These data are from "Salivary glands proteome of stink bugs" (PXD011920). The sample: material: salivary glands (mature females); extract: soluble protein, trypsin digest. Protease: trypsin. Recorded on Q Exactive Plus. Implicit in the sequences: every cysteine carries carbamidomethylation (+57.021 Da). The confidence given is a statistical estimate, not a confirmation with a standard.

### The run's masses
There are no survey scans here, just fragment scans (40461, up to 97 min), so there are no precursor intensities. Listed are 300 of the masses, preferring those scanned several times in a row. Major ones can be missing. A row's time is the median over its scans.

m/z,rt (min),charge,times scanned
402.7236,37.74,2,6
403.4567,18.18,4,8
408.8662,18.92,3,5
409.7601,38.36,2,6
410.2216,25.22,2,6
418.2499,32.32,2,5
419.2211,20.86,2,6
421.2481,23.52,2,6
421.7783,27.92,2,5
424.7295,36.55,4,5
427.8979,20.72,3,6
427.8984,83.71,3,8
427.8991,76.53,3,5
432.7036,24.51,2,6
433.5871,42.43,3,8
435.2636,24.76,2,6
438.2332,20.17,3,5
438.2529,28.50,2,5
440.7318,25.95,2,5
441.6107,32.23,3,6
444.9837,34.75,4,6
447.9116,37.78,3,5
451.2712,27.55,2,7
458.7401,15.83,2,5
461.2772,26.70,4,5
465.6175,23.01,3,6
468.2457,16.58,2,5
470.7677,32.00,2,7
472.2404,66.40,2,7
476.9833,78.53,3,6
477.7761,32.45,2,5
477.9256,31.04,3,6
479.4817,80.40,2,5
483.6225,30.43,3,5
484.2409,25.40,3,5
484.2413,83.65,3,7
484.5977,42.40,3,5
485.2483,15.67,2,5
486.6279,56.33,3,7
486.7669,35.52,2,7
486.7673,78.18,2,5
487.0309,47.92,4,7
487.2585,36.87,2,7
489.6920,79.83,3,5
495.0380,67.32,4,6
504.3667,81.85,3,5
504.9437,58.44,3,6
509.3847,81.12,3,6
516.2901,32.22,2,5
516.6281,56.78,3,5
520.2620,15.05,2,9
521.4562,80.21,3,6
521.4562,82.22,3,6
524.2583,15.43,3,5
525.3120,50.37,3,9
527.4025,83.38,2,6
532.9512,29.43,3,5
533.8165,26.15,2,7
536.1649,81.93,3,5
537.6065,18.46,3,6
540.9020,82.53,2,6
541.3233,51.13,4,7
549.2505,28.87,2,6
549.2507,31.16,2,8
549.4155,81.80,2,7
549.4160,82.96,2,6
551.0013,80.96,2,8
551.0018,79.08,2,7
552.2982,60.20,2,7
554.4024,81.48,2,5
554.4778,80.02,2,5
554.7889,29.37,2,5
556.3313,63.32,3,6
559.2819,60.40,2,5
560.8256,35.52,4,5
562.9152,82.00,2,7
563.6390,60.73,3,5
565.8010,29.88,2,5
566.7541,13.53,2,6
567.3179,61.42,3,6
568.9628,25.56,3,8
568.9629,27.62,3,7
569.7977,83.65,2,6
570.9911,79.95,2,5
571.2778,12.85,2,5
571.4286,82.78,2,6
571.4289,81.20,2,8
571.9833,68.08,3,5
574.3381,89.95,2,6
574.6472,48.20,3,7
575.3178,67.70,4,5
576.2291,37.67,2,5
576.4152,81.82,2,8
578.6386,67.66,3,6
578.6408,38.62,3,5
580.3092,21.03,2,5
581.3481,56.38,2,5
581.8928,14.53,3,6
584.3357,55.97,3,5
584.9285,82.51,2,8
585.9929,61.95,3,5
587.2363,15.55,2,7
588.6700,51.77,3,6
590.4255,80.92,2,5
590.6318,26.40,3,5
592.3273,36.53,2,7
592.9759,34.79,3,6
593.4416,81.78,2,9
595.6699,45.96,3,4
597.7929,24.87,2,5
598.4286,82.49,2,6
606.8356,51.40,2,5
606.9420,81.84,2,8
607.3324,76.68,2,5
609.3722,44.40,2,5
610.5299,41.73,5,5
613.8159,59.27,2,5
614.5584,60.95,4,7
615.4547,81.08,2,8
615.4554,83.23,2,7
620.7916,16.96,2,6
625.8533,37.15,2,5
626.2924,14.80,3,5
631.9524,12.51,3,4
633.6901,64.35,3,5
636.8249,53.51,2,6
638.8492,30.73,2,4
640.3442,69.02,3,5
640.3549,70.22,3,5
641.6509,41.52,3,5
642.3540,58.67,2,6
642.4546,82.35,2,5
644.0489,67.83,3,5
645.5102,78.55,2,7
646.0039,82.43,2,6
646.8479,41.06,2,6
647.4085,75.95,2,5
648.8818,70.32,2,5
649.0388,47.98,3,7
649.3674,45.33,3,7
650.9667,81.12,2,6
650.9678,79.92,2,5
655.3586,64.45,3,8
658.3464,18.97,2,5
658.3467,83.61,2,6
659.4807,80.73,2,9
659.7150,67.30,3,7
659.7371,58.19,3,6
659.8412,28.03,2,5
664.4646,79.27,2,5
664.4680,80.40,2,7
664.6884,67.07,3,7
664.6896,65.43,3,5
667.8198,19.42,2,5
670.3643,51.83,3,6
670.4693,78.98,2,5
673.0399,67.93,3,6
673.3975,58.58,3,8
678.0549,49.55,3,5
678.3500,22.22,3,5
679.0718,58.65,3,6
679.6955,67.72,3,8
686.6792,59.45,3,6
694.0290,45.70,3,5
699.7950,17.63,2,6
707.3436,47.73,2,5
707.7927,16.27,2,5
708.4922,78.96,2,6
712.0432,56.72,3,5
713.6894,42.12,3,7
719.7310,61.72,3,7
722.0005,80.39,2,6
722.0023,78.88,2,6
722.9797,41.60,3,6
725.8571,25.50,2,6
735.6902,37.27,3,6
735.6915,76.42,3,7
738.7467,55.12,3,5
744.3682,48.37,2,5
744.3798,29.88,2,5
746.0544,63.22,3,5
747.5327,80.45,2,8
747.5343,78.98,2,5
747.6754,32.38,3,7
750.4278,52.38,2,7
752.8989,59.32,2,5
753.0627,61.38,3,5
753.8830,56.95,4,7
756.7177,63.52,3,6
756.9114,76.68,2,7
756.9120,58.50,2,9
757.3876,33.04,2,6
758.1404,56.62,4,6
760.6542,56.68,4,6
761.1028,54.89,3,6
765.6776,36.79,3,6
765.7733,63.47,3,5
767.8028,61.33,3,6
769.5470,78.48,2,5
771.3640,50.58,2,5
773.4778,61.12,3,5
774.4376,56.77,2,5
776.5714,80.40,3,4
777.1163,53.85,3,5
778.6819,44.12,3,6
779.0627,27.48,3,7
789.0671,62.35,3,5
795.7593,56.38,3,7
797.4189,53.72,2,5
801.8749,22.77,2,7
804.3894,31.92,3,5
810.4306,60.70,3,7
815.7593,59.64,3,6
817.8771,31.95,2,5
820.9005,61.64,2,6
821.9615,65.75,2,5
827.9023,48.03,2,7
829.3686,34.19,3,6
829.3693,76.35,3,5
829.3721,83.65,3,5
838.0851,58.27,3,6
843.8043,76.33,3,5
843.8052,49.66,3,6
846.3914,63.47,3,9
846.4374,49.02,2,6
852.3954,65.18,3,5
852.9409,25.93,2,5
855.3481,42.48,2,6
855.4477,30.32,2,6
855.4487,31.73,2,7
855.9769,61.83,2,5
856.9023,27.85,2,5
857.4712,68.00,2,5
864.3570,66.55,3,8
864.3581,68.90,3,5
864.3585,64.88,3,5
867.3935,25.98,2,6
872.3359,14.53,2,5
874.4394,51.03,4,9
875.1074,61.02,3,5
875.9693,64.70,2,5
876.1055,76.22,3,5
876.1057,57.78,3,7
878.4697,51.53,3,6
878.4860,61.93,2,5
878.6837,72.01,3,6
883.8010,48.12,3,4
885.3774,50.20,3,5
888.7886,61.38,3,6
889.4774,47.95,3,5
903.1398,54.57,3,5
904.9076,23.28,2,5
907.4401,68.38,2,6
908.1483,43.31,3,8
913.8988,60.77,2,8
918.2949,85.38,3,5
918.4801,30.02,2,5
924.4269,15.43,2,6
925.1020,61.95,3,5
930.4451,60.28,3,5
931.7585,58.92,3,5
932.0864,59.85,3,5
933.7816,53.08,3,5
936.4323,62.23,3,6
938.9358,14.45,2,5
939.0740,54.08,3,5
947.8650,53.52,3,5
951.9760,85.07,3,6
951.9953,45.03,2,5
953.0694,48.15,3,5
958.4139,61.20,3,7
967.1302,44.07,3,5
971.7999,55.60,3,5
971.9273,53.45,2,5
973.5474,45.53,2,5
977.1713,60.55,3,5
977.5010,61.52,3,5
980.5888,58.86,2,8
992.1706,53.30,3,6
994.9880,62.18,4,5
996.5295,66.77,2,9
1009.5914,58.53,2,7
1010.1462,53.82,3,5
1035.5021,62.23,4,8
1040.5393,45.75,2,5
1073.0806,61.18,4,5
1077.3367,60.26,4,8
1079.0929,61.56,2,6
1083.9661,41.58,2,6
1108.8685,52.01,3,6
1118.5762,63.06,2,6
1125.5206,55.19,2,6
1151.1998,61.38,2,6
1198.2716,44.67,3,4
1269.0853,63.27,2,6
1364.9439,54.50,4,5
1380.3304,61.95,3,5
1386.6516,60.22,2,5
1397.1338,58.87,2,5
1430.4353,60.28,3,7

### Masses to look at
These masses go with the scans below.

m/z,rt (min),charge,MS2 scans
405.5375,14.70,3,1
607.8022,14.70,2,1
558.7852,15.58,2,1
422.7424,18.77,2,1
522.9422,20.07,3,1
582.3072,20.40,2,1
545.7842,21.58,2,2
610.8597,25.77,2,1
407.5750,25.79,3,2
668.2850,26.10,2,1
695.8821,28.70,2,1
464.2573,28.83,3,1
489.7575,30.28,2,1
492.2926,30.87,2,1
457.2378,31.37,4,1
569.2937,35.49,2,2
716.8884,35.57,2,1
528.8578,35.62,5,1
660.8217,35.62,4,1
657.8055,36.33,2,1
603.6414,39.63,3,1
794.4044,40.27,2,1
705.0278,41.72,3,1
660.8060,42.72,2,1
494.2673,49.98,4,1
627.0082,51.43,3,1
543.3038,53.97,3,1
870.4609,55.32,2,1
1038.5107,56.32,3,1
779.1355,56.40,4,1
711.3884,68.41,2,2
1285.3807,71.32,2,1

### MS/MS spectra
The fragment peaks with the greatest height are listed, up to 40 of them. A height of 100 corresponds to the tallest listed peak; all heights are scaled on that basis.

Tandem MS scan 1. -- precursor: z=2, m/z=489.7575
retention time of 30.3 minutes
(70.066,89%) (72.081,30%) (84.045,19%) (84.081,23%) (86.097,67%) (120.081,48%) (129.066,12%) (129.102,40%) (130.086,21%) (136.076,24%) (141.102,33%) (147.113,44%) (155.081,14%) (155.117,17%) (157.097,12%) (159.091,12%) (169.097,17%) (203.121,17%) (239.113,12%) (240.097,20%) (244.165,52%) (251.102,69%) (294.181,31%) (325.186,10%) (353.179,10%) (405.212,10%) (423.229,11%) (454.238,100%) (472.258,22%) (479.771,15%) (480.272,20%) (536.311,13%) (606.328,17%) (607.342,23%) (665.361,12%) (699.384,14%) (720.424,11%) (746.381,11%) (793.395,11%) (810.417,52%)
ID: APGFSQMLK
Probability: 0.90
Assignments: y8++ (454.238); imm. P (70.066); imm. L/I (86.097); y7 (810.417); imm. F (120.081); y1 (147.113); y1-H2O (129.102); a2 (141.102); imm. K-NH3 (84.081); y1-NH3 (130.086); imm. Q-NH3 (84.045); b2 (169.097); y5 (606.328); internal-PG (155.081); y7-NH3 (793.395)

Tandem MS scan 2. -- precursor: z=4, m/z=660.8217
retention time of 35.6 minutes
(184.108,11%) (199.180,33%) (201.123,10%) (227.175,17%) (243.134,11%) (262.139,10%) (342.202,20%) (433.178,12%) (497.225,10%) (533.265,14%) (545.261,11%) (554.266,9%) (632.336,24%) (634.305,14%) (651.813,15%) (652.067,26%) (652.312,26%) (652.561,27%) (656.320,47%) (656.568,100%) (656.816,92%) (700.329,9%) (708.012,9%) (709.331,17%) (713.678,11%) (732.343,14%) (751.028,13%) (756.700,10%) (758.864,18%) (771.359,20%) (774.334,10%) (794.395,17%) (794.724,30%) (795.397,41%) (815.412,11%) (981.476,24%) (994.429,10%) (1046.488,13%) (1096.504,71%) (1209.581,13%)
ID: QMLEEHDKLVEEIFQHEDKDK
Probability: 0.99
Assignments: p-NH3++++ (656.568); p-NH3++++ isotope (656.816); p-H2O++++ (656.320); y19+++ isotope (794.724); y6 (771.359); internal-LVE (342.202); y12++ (758.864); y11++ (709.331); y19+++ (794.395); b12-H2O++ (732.343); y5 (634.305); b18+++ (751.028); y8 (1046.488); b7-H2O++ (433.178); internal-LE (243.134); y13++ (815.412); y17+++ (713.678); b8-H2O++ (497.225); b8-NH3 (994.429); y2 (262.139); y18+++ (756.700); y11-H2O++ (700.329); b9-NH3++ (554.266)

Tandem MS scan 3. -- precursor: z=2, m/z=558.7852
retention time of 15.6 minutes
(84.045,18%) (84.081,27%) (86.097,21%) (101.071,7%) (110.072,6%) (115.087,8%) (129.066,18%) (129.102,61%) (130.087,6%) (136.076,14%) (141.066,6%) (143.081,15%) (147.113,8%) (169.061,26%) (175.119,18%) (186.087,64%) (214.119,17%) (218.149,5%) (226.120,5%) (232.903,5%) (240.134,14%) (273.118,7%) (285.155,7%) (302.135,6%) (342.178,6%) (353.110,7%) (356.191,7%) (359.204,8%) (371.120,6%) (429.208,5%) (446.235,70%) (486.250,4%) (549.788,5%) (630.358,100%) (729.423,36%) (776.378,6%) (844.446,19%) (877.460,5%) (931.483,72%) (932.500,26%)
ID: GQSDVAISPSR
Probability: 0.99
Assignments: y6 (630.358); y9 (931.483); y4 (446.235); b2 (186.087); y7 (729.423); b2-NH3 (169.061); imm. L/I (86.097); y8 (844.446); imm. Q-NH3 (84.045); y1 (175.119); y3 (359.204); imm. Q (101.071); b3 (273.118); y3-NH3 (342.178); b4-NH3 (371.120); internal-SDV (302.135); y4-NH3 (429.208)

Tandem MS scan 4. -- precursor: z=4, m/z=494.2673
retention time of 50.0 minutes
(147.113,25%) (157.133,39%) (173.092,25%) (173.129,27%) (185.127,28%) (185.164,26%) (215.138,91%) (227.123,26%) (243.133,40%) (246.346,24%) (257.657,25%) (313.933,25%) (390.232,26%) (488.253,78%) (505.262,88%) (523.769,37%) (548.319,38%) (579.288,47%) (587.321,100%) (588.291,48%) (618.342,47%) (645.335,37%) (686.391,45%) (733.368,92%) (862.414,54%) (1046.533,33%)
ID: MKDLVVLEALEDIDKDK
Probability: 0.99
Assignments: b5 (587.321); y6 (733.368); internal-LE-CO (215.138); y4 (505.262); b4 (488.253); y7 (862.414); y10++ (588.291); y10-H2O++ (579.288); y5 (618.342); b6 (686.391); internal-LE (243.133); internal-AL-CO (157.133); y9++ (523.769); y9 (1046.533); internal-AL (185.127); y3 (390.232); y1 (147.113)

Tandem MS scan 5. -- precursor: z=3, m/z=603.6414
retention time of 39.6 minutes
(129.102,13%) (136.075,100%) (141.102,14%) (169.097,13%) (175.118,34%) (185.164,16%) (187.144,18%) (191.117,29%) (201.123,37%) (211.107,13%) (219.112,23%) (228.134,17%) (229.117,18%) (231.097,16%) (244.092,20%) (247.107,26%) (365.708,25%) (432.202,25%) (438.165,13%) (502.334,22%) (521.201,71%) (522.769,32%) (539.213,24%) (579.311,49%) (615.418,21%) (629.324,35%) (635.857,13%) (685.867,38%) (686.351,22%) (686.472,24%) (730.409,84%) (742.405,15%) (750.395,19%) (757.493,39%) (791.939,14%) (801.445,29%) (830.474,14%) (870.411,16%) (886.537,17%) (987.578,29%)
ID: [Gln->pyro-Glu]-QYYTLLNEAPAHLHR
Probability: 0.99
Assignments: imm. Y (136.075); y6 (730.409); b4-H2O (521.201); y10++ (579.311); y1 (175.118); y9++ (522.769); y7 (801.445); a2 (247.107); y6++ (365.708); b4 (539.213); internal-NE (244.092); internal-LN (228.134); internal-AP-CO (141.102); internal-AP (169.097); b3 (438.165); y11++ (635.857)
Probable co-eluting peptide: FATEAAITILR/2 at m/z 603.35, with b2 (219.112); y4 (502.334); y5 (615.418); y7 (757.493); y8 (886.537); y9 (987.578)

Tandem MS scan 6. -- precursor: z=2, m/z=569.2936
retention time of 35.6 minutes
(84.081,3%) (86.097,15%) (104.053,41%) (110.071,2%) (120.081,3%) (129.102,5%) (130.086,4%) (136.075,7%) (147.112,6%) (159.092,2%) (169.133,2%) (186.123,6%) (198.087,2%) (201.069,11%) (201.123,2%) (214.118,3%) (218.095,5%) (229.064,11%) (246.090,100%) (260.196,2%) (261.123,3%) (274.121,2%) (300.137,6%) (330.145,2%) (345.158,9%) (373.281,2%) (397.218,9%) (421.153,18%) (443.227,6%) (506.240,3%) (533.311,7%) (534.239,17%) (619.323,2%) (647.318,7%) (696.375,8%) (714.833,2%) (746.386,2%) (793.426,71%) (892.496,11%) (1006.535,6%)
ID: MNVPYCIIK
Probability: 0.99
Assignments: b2 (246.090); y6 (793.426); imm. M (104.053); internal-PYC (421.153); internal-PYCI (534.239); imm. L/I (86.097); b2-NH3 (229.064); y7 (892.496); b3 (345.158); y6++ (397.218); y5 (696.375); internal-PYCII (647.318); imm. Y (136.075); y4 (533.311); y1 (147.112); y8 (1006.535); internal-NV-CO (186.123); y1-H2O (129.102); a2 (218.095); y1-NH3 (130.086); internal-NV (214.118); internal-PY (261.123); imm. K-NH3 (84.081); internal-CI (274.121); y2 (260.196); y3 (373.281)

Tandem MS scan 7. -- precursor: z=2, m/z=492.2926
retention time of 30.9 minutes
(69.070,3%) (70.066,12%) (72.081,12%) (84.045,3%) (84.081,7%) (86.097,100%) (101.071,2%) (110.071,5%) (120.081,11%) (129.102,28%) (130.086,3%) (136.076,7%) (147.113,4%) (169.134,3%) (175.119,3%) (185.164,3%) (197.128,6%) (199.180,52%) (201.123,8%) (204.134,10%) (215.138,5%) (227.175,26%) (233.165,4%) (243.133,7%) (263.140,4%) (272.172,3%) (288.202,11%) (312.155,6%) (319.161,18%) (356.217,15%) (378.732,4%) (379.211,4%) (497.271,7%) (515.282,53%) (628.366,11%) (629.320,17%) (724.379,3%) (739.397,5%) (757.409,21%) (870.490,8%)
ID: ILEIPVN[Deamidated]GK
Probability: 0.99
Assignments: imm. L/I (86.097); y5 (515.282); a2 (199.180); y1-H2O (129.102); b2 (227.175); y7 (757.409); y3 (319.161); b3 (356.217); imm. V (72.081); imm. P (70.066); y6 (628.366); y2 (204.134); y8 (870.490); internal-LE (243.133); imm. K-NH3 (84.081); internal-PVN[Deamidated] (312.155); internal-PV (197.128); internal-LE-CO (215.138); y7-H2O (739.397); y7++ (379.211); y1 (147.113); y1-NH3 (130.086); imm. E-H2O (84.045); internal-PV-CO (169.134)

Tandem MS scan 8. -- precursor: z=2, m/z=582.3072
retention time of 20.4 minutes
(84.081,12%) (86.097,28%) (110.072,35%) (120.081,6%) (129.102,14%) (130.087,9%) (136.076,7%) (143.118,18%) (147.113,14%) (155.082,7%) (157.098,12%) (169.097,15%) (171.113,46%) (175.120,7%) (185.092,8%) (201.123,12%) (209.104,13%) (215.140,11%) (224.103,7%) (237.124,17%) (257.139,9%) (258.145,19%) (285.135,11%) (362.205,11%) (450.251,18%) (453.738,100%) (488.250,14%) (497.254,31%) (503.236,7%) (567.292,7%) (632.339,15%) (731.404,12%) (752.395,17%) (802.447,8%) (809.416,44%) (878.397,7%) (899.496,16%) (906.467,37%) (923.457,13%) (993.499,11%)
ID: VASPGGGYLSAGK
Probability: 0.99
Assignments: y10++ (453.738); b2 (171.113); y9 (809.416); y10 (906.467); y11++ (497.254); imm. L/I (86.097); b3 (258.145); a2 (143.118); y8 (752.395); y1 (147.113); y11-H2O++ (488.250); y1-H2O (129.102); internal-SP-CO (157.098); internal-LS (201.123); imm. K-NH3 (84.081); y4 (362.205); y11 (993.499); y1-NH3 (130.087); internal-SP (185.092); internal-PG (155.082); imm. Y (136.076)

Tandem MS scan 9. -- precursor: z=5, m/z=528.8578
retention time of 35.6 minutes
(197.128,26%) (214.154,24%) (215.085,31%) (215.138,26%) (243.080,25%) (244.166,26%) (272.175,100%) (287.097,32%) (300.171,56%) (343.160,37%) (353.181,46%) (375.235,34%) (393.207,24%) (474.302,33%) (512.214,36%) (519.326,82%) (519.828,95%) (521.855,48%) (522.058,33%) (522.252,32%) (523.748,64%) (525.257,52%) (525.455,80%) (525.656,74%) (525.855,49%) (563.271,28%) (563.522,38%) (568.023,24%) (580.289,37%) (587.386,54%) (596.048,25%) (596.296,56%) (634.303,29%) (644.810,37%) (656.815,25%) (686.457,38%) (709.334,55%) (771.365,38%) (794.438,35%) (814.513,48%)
The same neutral mass as scan 2, in a different charge state and at about the same time. Recurring here: that scan's y5, y6 and y11++.
ID: QMLEEHDKLVEEIFQHEDKDK
Probability: 0.90
Assignments: p-NH3^5 (525.455); p-NH3^5 isotope (525.656); y8++ (523.748); y11++ (709.334); p-H2O^5 (525.257); p-NH3^5 2nd isotope (525.855); y6 (771.365); y10++ (644.810); y9++ (580.289); y5 (634.303); b2-NH3 (243.080)

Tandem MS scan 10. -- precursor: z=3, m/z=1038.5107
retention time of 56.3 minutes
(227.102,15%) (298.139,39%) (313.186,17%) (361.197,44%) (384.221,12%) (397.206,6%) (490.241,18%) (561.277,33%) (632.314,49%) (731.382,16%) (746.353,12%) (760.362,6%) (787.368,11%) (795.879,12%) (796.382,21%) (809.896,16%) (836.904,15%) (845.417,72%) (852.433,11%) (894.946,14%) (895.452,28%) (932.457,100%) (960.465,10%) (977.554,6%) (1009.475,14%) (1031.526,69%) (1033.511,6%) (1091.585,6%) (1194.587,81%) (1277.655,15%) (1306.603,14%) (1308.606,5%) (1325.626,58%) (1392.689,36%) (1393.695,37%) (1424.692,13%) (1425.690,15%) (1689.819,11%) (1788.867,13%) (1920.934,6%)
ID: VVNAPIFHVNADDPEAVMYVSNVAAEWR
Probability: 0.99
Assignments: y8 (932.457); y10 (1194.587); y7 (845.417); y9 (1031.526); y11 (1325.626); y5 (632.314); y2 (361.197); internal-PEA (298.139); b13 isotope (1393.695); b13 (1392.689); y4 (561.277); b17++ isotope (895.452); y3 (490.241); b3 (313.186); b15++ (809.896); y6 (731.382); b12 (1277.655); internal-PE (227.102); y12 isotope (1425.690); b16-NH3++ (836.904); b17++ (894.946); y12 (1424.692); b4 (384.221); b16 (1689.819); b18++ (960.465); b9 (977.554); internal-PEAV (397.206); y11-NH3 (1308.606)

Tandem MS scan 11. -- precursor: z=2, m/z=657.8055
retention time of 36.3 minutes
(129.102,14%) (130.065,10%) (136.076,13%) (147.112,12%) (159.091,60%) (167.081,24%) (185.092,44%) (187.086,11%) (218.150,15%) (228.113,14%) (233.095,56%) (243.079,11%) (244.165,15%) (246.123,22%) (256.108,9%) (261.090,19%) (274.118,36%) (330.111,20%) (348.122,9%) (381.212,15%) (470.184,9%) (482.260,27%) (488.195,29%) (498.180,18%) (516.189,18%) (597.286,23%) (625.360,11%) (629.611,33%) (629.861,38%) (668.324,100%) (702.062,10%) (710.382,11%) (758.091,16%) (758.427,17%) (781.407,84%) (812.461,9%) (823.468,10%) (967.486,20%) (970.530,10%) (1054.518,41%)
ID: EMSWIADTYAK
Probability: 0.99
Assignments: y6 (668.324); y7 (781.407); imm. W (159.091); a2 (233.095); y9 (1054.518); internal-SW (274.118); y4 (482.260); y5 (597.286); internal-SW-CO (246.123); y8 (967.486); b3-H2O (330.111); b2 (261.090); b4-H2O (516.189); y3 (381.212); y2 (218.150); y1-H2O (129.102); imm. Y (136.076); y1 (147.112); b2-H2O (243.079); internal-SW-H2O (256.108); b3 (348.122)

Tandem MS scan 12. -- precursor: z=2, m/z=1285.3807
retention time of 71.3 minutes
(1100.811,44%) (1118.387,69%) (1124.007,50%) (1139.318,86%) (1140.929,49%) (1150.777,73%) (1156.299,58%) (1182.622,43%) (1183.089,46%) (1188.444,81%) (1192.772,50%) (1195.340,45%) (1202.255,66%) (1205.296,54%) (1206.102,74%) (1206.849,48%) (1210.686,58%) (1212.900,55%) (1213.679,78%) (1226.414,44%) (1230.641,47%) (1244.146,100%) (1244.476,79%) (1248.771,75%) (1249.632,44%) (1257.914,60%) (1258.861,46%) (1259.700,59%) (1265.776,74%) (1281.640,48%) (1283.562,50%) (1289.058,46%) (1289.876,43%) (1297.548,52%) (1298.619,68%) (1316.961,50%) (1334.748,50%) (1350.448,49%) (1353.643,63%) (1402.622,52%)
ID: not identified

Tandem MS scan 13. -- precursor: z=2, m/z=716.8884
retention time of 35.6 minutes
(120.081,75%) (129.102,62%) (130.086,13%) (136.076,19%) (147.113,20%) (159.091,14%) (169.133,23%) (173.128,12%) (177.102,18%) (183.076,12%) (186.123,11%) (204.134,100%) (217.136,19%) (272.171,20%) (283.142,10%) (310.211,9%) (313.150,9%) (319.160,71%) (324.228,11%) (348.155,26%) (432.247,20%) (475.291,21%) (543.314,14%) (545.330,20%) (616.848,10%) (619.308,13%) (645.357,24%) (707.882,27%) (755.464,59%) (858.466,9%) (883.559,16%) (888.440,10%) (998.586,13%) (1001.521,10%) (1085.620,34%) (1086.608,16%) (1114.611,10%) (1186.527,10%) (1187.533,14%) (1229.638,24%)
ID: [Acetyl]-TGFSDKPILIDGK
Probability: 0.99
Assignments: y2 (204.134); imm. F (120.081); y3 (319.160); y1-H2O (129.102); y7 (755.464); y10 (1085.620); p-H2O++ (707.882); b3 (348.155); y12++ (645.357); b11 (1229.638); y4 (432.247); y1 (147.113); y5 (545.330); y8 (883.559); y10++ (543.314); y9 (998.586); y1-NH3 (130.086); b2-H2O (183.076); internal-PIL (324.228); y2-H2O (186.123); b8 (888.440); b9 (1001.521); y11++ (616.848); b10 (1114.611)

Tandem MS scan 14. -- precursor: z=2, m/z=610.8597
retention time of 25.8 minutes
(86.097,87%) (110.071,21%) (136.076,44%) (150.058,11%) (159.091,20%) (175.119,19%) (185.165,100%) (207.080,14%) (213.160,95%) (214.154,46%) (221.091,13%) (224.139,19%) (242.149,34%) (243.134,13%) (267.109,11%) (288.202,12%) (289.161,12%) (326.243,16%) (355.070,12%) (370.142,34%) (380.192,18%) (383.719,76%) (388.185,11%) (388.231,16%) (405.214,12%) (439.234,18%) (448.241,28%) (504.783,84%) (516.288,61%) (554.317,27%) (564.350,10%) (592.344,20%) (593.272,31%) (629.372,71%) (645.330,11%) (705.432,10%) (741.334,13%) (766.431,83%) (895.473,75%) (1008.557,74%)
ID: LVIEHIQVNR
Probability: 0.99
Assignments: a2 (185.165); b2 (213.160); imm. L/I (86.097); y8++ (504.783); y6 (766.431); y6++ (383.719); y7 (895.473); y8 (1008.557); y5 (629.372); y4 (516.288); internal-IQ-CO (214.154); internal-IQ (242.149); y7++ (448.241); y9++ (554.317); imm. H (110.071); b5 (592.344); y1 (175.119); y7-H2O++ (439.234); internal-IEH (380.192); b3 (326.243); y3 (388.231); internal-IE (243.134); y2 (289.161); internal-EH (267.109); b6 (705.432); a5 (564.350)

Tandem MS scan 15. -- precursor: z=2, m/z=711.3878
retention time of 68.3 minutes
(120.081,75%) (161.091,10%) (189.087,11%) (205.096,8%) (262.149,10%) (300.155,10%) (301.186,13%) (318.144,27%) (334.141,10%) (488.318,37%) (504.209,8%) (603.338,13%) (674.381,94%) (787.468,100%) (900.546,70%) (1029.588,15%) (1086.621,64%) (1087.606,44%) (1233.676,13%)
ID: TSFGELLADLLSR
Probability: 0.99
Assignments: y7 (787.468); y6 (674.381); imm. F (120.081); y8 (900.546); y10 (1086.621); y4 (488.318); b3-H2O (318.144); y9 (1029.588); y11 (1233.676); y5 (603.338); b2 (189.087); y2 (262.149); internal-FGE (334.141); internal-GEL (300.155); a2 (161.091); internal-FG (205.096); b5-H2O (504.209)

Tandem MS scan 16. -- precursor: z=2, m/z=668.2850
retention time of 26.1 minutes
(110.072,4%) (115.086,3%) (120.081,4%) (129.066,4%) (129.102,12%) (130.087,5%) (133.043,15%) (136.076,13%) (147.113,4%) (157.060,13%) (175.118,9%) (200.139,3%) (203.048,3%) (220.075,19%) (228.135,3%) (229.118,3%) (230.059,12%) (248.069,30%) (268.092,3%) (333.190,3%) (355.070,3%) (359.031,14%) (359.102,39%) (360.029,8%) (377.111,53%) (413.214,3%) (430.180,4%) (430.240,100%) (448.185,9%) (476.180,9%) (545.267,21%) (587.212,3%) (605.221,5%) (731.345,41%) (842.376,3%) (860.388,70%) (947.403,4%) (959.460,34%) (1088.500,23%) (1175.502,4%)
ID: CSEVEWDPTGR
Probability: 0.99
Assignments: y4 (430.240); y7 (860.388); b3 (377.111); y6 (731.345); b3-H2O (359.102); y8 (959.460); b2 (248.069); y9 (1088.500); y5 (545.267); a2 (220.075); a1 (133.043); b2-H2O (230.059); y1 (175.118); a4 (448.185); b4 (476.180); b5 (605.221); y4-NH3 (413.214); y7-H2O (842.376); internal-EV (229.118); b5-H2O (587.212); y3 (333.190)

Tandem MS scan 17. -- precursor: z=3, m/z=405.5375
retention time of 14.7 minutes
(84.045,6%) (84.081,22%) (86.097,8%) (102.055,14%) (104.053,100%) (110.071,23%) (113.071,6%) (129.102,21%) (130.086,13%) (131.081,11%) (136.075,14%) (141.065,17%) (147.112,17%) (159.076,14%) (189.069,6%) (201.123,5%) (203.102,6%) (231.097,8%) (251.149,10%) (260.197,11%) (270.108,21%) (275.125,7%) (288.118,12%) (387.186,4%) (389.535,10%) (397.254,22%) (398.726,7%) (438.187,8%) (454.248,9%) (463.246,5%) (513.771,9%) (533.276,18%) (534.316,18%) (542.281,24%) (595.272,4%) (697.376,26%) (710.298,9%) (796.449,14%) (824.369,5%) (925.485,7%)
ID: MGTEVYHHLK
Probability: 0.99
Assignments: imm. M (104.053); y5 (697.376); y9++ (542.281); imm. H (110.071); y3 (397.254); imm. K-NH3 (84.081); internal-GTE-H2O (270.108); y1-H2O (129.102); y9-H2O++ (533.276); y4 (534.316); internal-GT-H2O (141.065); y1 (147.112); internal-GT (159.076); imm. Y (136.075); y6 (796.449); imm. E (102.055); y1-NH3 (130.086); internal-GTE (288.118); internal-GT-CO (131.081); y2 (260.197); internal-HL (251.149); y8++ (513.771); internal-TE (231.097); imm. L/I (86.097); internal-YHH (438.187); y6++ (398.726); internal-HH (275.125); y7 (925.485); b2 (189.069); imm. E-H2O (84.045); internal-TE-CO (203.102); y7++ (463.246); internal-GTEV (387.186)

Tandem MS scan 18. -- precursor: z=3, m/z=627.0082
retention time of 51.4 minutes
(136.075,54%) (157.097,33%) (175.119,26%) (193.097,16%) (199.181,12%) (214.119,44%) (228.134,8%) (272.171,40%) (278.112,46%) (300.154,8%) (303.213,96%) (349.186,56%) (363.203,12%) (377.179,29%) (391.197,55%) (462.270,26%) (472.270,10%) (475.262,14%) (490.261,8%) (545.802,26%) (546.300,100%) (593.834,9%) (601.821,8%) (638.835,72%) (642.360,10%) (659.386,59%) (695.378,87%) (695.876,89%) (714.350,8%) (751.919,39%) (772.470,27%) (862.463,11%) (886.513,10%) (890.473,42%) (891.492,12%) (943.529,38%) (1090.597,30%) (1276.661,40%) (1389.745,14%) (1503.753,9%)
ID: VGGYILGEFGNLIAGDKR
Probability: 0.99
Assignments: y5 (546.300); y2 (303.213); y13++ isotope (695.876); y13++ (695.378); y12++ (638.835); y6 (659.386); a4 (349.186); internal-GGYI (391.197); imm. Y (136.075); internal-GGY (278.112); b3 (214.119); y17++ (890.473); y12 (1276.661); y14++ (751.919); y9 (943.529); b2 (157.097); y10 (1090.597); b4 (377.179); y7 (772.470); a5 (462.270); y1 (175.119); y10++ (545.802); y13 (1389.745); y4 (475.262); b7-H2O (642.360); y9++ (472.270); y8 (886.513); b5 (490.261); internal-LGE (300.154); internal-NL (228.134)

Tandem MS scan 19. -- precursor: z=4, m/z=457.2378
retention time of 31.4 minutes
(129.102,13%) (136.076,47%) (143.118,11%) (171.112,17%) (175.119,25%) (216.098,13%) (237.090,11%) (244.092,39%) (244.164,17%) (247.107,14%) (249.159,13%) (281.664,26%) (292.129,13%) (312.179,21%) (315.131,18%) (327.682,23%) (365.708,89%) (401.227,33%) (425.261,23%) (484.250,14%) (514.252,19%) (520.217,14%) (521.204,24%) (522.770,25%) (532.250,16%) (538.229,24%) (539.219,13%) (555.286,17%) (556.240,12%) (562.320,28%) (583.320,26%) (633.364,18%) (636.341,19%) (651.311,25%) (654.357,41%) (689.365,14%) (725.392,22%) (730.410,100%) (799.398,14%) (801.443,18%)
Against scan 5, this peptide measures about 17.02 Da heavier. Recurring here: scan 5's y1, y6, y6++, y7 and y9++. Shifted by that mass: that scan's b4 to 556.240.
ID: QYYTLLNEAPAHLHR
Probability: 0.99
Assignments: y6 (730.410); y6++ (365.708); imm. Y (136.076); internal-NE (244.092); y7++ (401.227); y4 (562.320); y4++ (281.664); y1 (175.119); y9++ (522.770); b5-H2O (651.311); b4-H2O (538.229); y3 (425.261); y2 (312.179); y9-NH3++ (514.252); y7 (801.443); y5 (633.364); internal-NEA (315.131); b2 (292.129); internal-NE-CO (216.098); b4-NH3 (539.219); b4 (556.240)

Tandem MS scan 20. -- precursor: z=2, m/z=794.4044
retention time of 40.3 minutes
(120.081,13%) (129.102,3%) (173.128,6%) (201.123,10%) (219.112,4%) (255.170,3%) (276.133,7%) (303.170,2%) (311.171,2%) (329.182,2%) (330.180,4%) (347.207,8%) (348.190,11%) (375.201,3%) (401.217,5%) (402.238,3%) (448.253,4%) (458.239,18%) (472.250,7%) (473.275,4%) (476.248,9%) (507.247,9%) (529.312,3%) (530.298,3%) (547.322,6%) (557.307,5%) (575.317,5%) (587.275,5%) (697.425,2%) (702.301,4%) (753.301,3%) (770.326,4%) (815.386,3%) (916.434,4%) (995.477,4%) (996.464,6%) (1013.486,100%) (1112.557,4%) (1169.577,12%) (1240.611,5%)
ID: SLFAGVPTLDDNNPK
Probability: 0.99
Assignments: y9 (1013.486); b5-H2O (458.239); imm. F (120.081); y11 (1169.577); b3 (348.190); b2 (201.123); b5 (476.248); y9++ (507.247); internal-FAG (276.133); y4 (472.250); a2 (173.128); a6 (547.322); y9-NH3 (996.464); y12 (1240.611); b6 (575.317); y5 (587.275); b6-H2O (557.307); b4-H2O (401.217); y9-H2O (995.477); internal-FA (219.112); a5 (448.253); y6 (702.301); b3-H2O (330.180); y10 (1112.557); y8 (916.434); y7 (815.386); internal-FAGV (375.201); y1-H2O (129.102)

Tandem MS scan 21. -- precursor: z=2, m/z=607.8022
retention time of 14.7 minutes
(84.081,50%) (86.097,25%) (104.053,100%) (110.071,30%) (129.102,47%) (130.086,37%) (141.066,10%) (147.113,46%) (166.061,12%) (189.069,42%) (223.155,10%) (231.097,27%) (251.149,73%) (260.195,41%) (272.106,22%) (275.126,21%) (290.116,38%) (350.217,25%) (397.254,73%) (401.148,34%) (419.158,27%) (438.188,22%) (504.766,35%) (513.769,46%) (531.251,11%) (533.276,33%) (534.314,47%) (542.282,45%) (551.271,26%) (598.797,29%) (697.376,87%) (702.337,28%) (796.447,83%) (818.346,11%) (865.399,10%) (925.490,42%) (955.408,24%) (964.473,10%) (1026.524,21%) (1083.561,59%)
The same neutral mass as scan 17, in a different charge state and at about the same time. Recurring here: scan 17's y2, y3, y4, y5, y6, y7, y8++ and y9++.
ID: MGTEVYHHLK
Probability: 0.99
Assignments: imm. M (104.053); y5 (697.376); y6 (796.447); y3 (397.254); internal-HL (251.149); y9 (1083.561); imm. K-NH3 (84.081); y4 (534.314); y1-H2O (129.102); y8++ (513.769); y1 (147.113); y9++ (542.282); b2 (189.069); y7 (925.490); y2 (260.195); b3 (290.116); y1-NH3 (130.086); y8-H2O++ (504.766); b4-H2O (401.148); y9-H2O++ (533.276); imm. H (110.071); p-H2O++ (598.797); internal-TE (231.097); b4 (419.158); internal-YHHL (551.271); imm. L/I (86.097); b8 (955.408); internal-YHH (438.188); b3-H2O (272.106); internal-HH (275.126); y8 (1026.524); b7 (818.346); internal-HL-CO (223.155)

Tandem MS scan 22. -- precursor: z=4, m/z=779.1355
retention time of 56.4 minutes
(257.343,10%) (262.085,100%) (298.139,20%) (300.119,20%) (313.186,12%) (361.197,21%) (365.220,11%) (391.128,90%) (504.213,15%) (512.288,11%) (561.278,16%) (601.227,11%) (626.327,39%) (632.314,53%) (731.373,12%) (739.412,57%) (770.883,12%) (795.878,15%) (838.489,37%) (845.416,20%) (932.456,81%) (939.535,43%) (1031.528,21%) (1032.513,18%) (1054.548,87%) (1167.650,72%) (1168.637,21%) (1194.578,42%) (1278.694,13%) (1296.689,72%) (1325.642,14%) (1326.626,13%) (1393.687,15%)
The same neutral mass as scan 10, in a different charge state and at about the same time. The peaks in common include scan 10's y4, y5, y6, y7, y8, y9, y10 and y11.
ID: VVNAPIFHVNADDPEAVMYVSNVAAEWR
Probability: 0.90
Assignments: y8 (932.456); y5 (632.314); y10 (1194.578); y2 (361.197); y9 (1031.528); y7 (845.416); internal-PEA (298.139); y4 (561.278); y11 (1325.642); y6 (731.373); b3 (313.186)

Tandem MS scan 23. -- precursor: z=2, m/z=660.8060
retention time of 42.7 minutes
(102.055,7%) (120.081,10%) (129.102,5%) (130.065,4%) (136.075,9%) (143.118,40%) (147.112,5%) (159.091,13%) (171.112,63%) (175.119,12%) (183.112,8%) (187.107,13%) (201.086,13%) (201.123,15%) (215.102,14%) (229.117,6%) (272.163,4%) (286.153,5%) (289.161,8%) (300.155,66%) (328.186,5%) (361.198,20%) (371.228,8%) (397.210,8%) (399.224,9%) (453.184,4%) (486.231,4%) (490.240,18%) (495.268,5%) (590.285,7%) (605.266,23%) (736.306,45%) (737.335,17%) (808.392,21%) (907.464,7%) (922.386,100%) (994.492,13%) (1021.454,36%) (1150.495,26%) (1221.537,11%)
ID: VAEVWMDEWR
Probability: 0.99
Assignments: y6 (922.386); b3 (300.155); b2 (171.112); y5 (736.306); a2 (143.118); y7 (1021.454); y8 (1150.495); y4 (605.266); y2 (361.198); y3 (490.240); internal-EV-CO (201.123); internal-AE (201.086); imm. W (159.091); y1 (175.119); y9 (1221.537); b4 (399.224); a4 (371.228); imm. E (102.055); internal-EV (229.117); internal-VW (286.153); a3 (272.163); y6-NH3++ (453.184); internal-AEVW (486.231)
Probable co-eluting peptide: DVLSVAFSVDNR/2 at m/z 661.34, with b2 (215.102); y2 (289.161); b3 (328.186); y5 (590.285); y7 (808.392); y8 (907.464); y9 (994.492)

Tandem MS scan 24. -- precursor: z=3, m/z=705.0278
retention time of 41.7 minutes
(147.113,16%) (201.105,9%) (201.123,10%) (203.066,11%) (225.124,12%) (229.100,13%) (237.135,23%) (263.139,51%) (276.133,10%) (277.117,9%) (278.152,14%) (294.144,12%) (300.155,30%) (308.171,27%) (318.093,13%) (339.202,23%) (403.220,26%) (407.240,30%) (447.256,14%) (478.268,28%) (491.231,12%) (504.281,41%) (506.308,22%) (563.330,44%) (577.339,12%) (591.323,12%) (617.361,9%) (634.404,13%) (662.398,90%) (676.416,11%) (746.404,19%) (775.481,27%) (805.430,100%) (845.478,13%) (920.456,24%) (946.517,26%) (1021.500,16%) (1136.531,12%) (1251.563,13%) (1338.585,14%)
ID: VHAVVGVLSDDTDPMVTVMK
Probability: 0.99
Assignments: y7 (805.430); b7 (662.398); b6 (563.330); b4 (407.240); y4 (478.268); b3 (308.171); b8 (775.481); y7++ (403.220); y8 (920.456); b2 (237.135); b5 (506.308); y9 (1021.500); y1 (147.113); y12 (1338.585); y2 (278.152); internal-PM (229.100); internal-SDD (318.093); y11 (1251.563); a7 (634.404); y5 (577.339); y10 (1136.531); internal-SD (203.066); internal-LS (201.123); internal-PM-CO (201.105)

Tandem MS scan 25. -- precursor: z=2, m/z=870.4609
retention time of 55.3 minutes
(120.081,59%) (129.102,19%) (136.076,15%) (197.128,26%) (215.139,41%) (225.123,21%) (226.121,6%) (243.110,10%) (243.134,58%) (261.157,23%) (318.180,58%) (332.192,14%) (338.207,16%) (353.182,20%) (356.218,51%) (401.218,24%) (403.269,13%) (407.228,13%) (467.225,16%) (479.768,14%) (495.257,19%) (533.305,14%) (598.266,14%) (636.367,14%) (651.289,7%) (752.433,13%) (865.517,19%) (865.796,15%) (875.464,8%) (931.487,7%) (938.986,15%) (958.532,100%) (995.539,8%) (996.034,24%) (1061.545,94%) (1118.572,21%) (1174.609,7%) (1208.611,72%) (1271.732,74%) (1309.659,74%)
ID: none found

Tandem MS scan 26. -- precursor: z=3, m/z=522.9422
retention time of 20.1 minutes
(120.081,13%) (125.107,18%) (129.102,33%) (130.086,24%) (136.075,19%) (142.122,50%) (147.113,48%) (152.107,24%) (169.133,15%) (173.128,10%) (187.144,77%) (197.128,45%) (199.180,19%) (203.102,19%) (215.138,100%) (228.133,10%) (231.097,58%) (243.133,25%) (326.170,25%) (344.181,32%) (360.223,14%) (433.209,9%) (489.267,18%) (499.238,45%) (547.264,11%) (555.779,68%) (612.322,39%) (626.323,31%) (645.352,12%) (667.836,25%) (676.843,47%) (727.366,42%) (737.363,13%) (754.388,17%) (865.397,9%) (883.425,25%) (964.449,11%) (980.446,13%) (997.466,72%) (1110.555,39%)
ID: LTEIINEQHENVK
Probability: 0.99
Assignments: b2 (215.138); a2 (187.144); y8 (997.466); y9++ (555.779); internal-TE (231.097); y1 (147.113); y11++ (676.843); b2-H2O (197.128); y8++ (499.238); y12++ (727.366); y9 (1110.555); y10++ (612.322); y1-H2O (129.102); b3 (344.181); y5 (626.323); internal-EI (243.133); y11-H2O++ (667.836); y7 (883.425); b3-H2O (326.170); y1-NH3 (130.086); internal-TE-CO (203.102); y4 (489.267); y6 (754.388); y3 (360.223); y8-NH3 (980.446); y6-NH3 (737.363); y9-NH3++ (547.264); internal-IN (228.133); y7-H2O++ (433.209)

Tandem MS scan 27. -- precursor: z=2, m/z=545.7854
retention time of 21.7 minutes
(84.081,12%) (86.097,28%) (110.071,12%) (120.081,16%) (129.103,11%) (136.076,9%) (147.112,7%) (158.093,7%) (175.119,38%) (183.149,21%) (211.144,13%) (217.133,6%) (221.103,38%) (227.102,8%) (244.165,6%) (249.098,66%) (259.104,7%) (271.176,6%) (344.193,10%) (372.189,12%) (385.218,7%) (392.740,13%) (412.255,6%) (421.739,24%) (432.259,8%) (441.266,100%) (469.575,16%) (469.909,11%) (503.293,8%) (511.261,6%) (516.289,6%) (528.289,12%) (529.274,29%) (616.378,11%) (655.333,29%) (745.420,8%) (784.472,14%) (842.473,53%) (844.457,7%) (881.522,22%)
ID: [Gln->pyro-Glu]-QHPELQSIR
Probability: 0.99
Assignments: b2 (249.098); y7 (842.473); a2 (221.103); y1 (175.119); imm. L/I (86.097); y7++ (421.739); imm. H (110.071); y5 (616.378); y6 (745.420); internal-PE (227.102); y4 (503.293); y1-NH3 (158.093); y2-NH3 (271.176)

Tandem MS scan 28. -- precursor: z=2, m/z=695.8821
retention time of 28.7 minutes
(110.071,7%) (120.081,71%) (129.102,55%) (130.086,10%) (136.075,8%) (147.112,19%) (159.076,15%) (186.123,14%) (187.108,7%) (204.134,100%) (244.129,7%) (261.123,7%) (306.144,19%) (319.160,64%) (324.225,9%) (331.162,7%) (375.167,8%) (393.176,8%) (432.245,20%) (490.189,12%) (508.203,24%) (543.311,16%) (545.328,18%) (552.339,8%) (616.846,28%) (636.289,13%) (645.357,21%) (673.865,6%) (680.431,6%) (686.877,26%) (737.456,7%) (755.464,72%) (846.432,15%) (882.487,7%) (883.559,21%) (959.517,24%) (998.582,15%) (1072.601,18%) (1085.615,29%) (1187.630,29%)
Relative to scan 13, this peptide measures about 42.01 Da lighter. Recurring here: that scan's y5, y7, y8, y9, y10, y10++, y11++ and y12++. Shifted by that mass: scan 13's b3 to 306.144, b8 to 846.432, b9 to 959.517, b10 to 1072.601, b11 to 1187.630.
ID: TGFSDKPILIDGK
Probability: 0.99
Assignments: y2 (204.134); y7 (755.464); imm. F (120.081); y3 (319.160); y1-H2O (129.102); y10 (1085.615); b11 (1187.630); y11++ (616.846); p-H2O++ (686.877); b9 (959.517); b5 (508.203); y8 (883.559); y12++ (645.357); y4 (432.245); b3 (306.144); y1 (147.112); b10 (1072.601); y5 (545.328); y10++ (543.311); b2 (159.076); b8 (846.432); y9 (998.582); y2-H2O (186.123); b5-H2O (490.189); y1-NH3 (130.086); internal-PIL (324.225); internal-PILID (552.339); b4 (393.176); b4-H2O (375.167); internal-DK (244.129); y2-NH3 (187.108); internal-SDK (331.162); y7-H2O (737.456)

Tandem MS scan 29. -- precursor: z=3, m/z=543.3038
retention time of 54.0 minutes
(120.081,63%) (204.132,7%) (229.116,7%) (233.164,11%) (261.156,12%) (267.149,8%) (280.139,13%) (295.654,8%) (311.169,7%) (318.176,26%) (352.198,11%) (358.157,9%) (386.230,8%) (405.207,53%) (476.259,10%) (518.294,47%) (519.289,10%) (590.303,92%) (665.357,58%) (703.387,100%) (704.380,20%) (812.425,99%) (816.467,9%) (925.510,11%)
ID: AHAPVNILFFLSGGGK
Probability: 0.99
Assignments: b7 (703.387); y8 (812.425); b6 (590.303); imm. F (120.081); y7 (665.357); y5 (405.207); y6 (518.294); y4 (318.176); b14-NH3++ (704.380); b3 (280.139); y3 (261.156); y9 (925.510); b7++ (352.198); b5 (476.259); b8 (816.467); b6++ (295.654); internal-PVN (311.169); y2 (204.132)

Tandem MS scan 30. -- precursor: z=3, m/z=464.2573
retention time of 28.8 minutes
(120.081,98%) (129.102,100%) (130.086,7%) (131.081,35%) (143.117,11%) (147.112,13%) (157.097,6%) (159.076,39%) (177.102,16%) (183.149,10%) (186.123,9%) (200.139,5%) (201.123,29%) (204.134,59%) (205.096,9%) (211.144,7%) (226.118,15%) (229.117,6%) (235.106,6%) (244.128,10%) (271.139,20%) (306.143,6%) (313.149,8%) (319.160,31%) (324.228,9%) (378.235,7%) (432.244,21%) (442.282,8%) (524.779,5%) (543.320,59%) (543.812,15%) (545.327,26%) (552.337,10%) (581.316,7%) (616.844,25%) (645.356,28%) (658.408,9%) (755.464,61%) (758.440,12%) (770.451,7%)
Same neutral mass as scan 28, in a different charge state and at about the same time. The peaks in common include that scan's y1, y2, y3, y4, y5, y7, y11++ and y12++.
ID: TGFSDKPILIDGK
Probability: 0.99
Assignments: y1-H2O (129.102); imm. F (120.081); y7 (755.464); y2 (204.134); b2 (159.076); a2 (131.081); y3 (319.160); internal-ID-CO (201.123); y12++ (645.356); y5 (545.327); y11++ (616.844); y4 (432.244); internal-GF-CO (177.102); y1 (147.112); internal-PI-CO (183.149); internal-DK (244.128); internal-PILID (552.337); y6 (658.408); y2-H2O (186.123); internal-PIL (324.228); internal-GF (205.096); y8++ (442.282); y1-NH3 (130.086); internal-PI (211.144); y7++ (378.235); b3 (306.143); internal-ID (229.117); internal-FS (235.106)

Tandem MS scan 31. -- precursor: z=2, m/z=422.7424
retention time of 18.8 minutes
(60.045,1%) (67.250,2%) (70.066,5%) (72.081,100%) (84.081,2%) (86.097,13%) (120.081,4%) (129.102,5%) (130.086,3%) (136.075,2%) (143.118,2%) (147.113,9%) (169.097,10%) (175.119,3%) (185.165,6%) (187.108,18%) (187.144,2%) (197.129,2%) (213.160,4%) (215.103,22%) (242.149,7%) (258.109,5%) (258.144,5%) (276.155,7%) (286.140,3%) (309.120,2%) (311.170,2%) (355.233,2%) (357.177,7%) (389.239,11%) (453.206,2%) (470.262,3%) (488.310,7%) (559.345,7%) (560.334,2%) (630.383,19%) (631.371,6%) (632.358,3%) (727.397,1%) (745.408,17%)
ID: VDAAVLEK
Probability: 0.99
Assignments: imm. V (72.081); b2 (215.103); y6 (630.383); a2 (187.108); y7 (745.408); imm. L/I (86.097); y3 (389.239); y1 (147.113); b4 (357.177); y4 (488.310); y2 (276.155); y5 (559.345); internal-AAV (242.149); internal-VL-CO (185.165); y1-H2O (129.102); a3 (258.144); internal-DAA (258.109); internal-VL (213.160); b3 (286.140); y1-NH3 (130.086); imm. K-NH3 (84.081); internal-AAVL (355.233); y7-H2O (727.397)

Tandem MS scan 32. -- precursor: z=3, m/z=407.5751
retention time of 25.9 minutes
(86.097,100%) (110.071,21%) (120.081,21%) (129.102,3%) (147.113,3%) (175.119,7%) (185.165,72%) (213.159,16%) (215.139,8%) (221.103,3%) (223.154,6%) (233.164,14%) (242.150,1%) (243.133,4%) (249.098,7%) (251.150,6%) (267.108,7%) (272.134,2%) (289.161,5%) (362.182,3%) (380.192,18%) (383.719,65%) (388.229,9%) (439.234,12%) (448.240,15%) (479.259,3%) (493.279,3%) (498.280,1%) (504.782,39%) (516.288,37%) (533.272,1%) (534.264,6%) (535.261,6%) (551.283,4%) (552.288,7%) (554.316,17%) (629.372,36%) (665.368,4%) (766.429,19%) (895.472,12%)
Same neutral mass as scan 14, at another charge and at about the same time. Recurring here: scan 14's y4, y5, y6, y6++, y7, y7++, y8++ and y9++.
ID: LVIEHIQVNR
Probability: 0.99
Assignments: imm. L/I (86.097); a2 (185.165); y6++ (383.719); y8++ (504.782); y4 (516.288); y5 (629.372); imm. H (110.071); y6 (766.429); internal-IEH (380.192); y9++ (554.316); b2 (213.159); y7++ (448.240); y7 (895.472); y7-H2O++ (439.234); y3 (388.229); internal-IE-CO (215.139); internal-EH (267.108); y1 (175.119); internal-EH-H2O (249.098); internal-HI (251.150); internal-HI-CO (223.154); y2 (289.161); internal-IE (243.133); internal-IEH-H2O (362.182); internal-VIEH (479.259); internal-IEHI (493.279); y2-NH3 (272.134); internal-IQ (242.150); y4-H2O (498.280)

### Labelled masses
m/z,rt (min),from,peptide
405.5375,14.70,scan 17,MGTEVYHHLK
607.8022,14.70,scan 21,MGTEVYHHLK
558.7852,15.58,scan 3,GQSDVAISPSR
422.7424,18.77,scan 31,VDAAVLEK
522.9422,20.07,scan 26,LTEIINEQHENVK
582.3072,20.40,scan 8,VASPGGGYLSAGK
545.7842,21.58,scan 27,[Gln->pyro-Glu]-QHPELQSIR
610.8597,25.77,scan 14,LVIEHIQVNR
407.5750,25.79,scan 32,LVIEHIQVNR
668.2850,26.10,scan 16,CSEVEWDPTGR
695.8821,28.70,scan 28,TGFSDKPILIDGK
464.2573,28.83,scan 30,TGFSDKPILIDGK
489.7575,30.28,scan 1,APGFSQMLK
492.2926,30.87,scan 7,ILEIPVN[Deamidated]GK
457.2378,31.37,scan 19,QYYTLLNEAPAHLHR
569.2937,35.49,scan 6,MNVPYCIIK
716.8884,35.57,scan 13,[Acetyl]-TGFSDKPILIDGK
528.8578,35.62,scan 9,QMLEEHDKLVEEIFQHEDKDK
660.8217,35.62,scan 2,QMLEEHDKLVEEIFQHEDKDK
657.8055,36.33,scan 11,EMSWIADTYAK
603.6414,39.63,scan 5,[Gln->pyro-Glu]-QYYTLLNEAPAHLHR
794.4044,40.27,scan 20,SLFAGVPTLDDNNPK
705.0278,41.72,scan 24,VHAVVGVLSDDTDPMVTVMK
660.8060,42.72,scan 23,VAEVWMDEWR
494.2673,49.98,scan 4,MKDLVVLEALEDIDKDK
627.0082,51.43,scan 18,VGGYILGEFGNLIAGDKR
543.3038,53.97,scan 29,AHAPVNILFFLSGGGK
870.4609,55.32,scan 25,not assigned
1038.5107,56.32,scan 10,VVNAPIFHVNADDPEAVMYVSNVAAEWR
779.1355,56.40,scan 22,VVNAPIFHVNADDPEAVMYVSNVAAEWR
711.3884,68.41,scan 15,TSFGELLADLLSR
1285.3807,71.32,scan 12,not assigned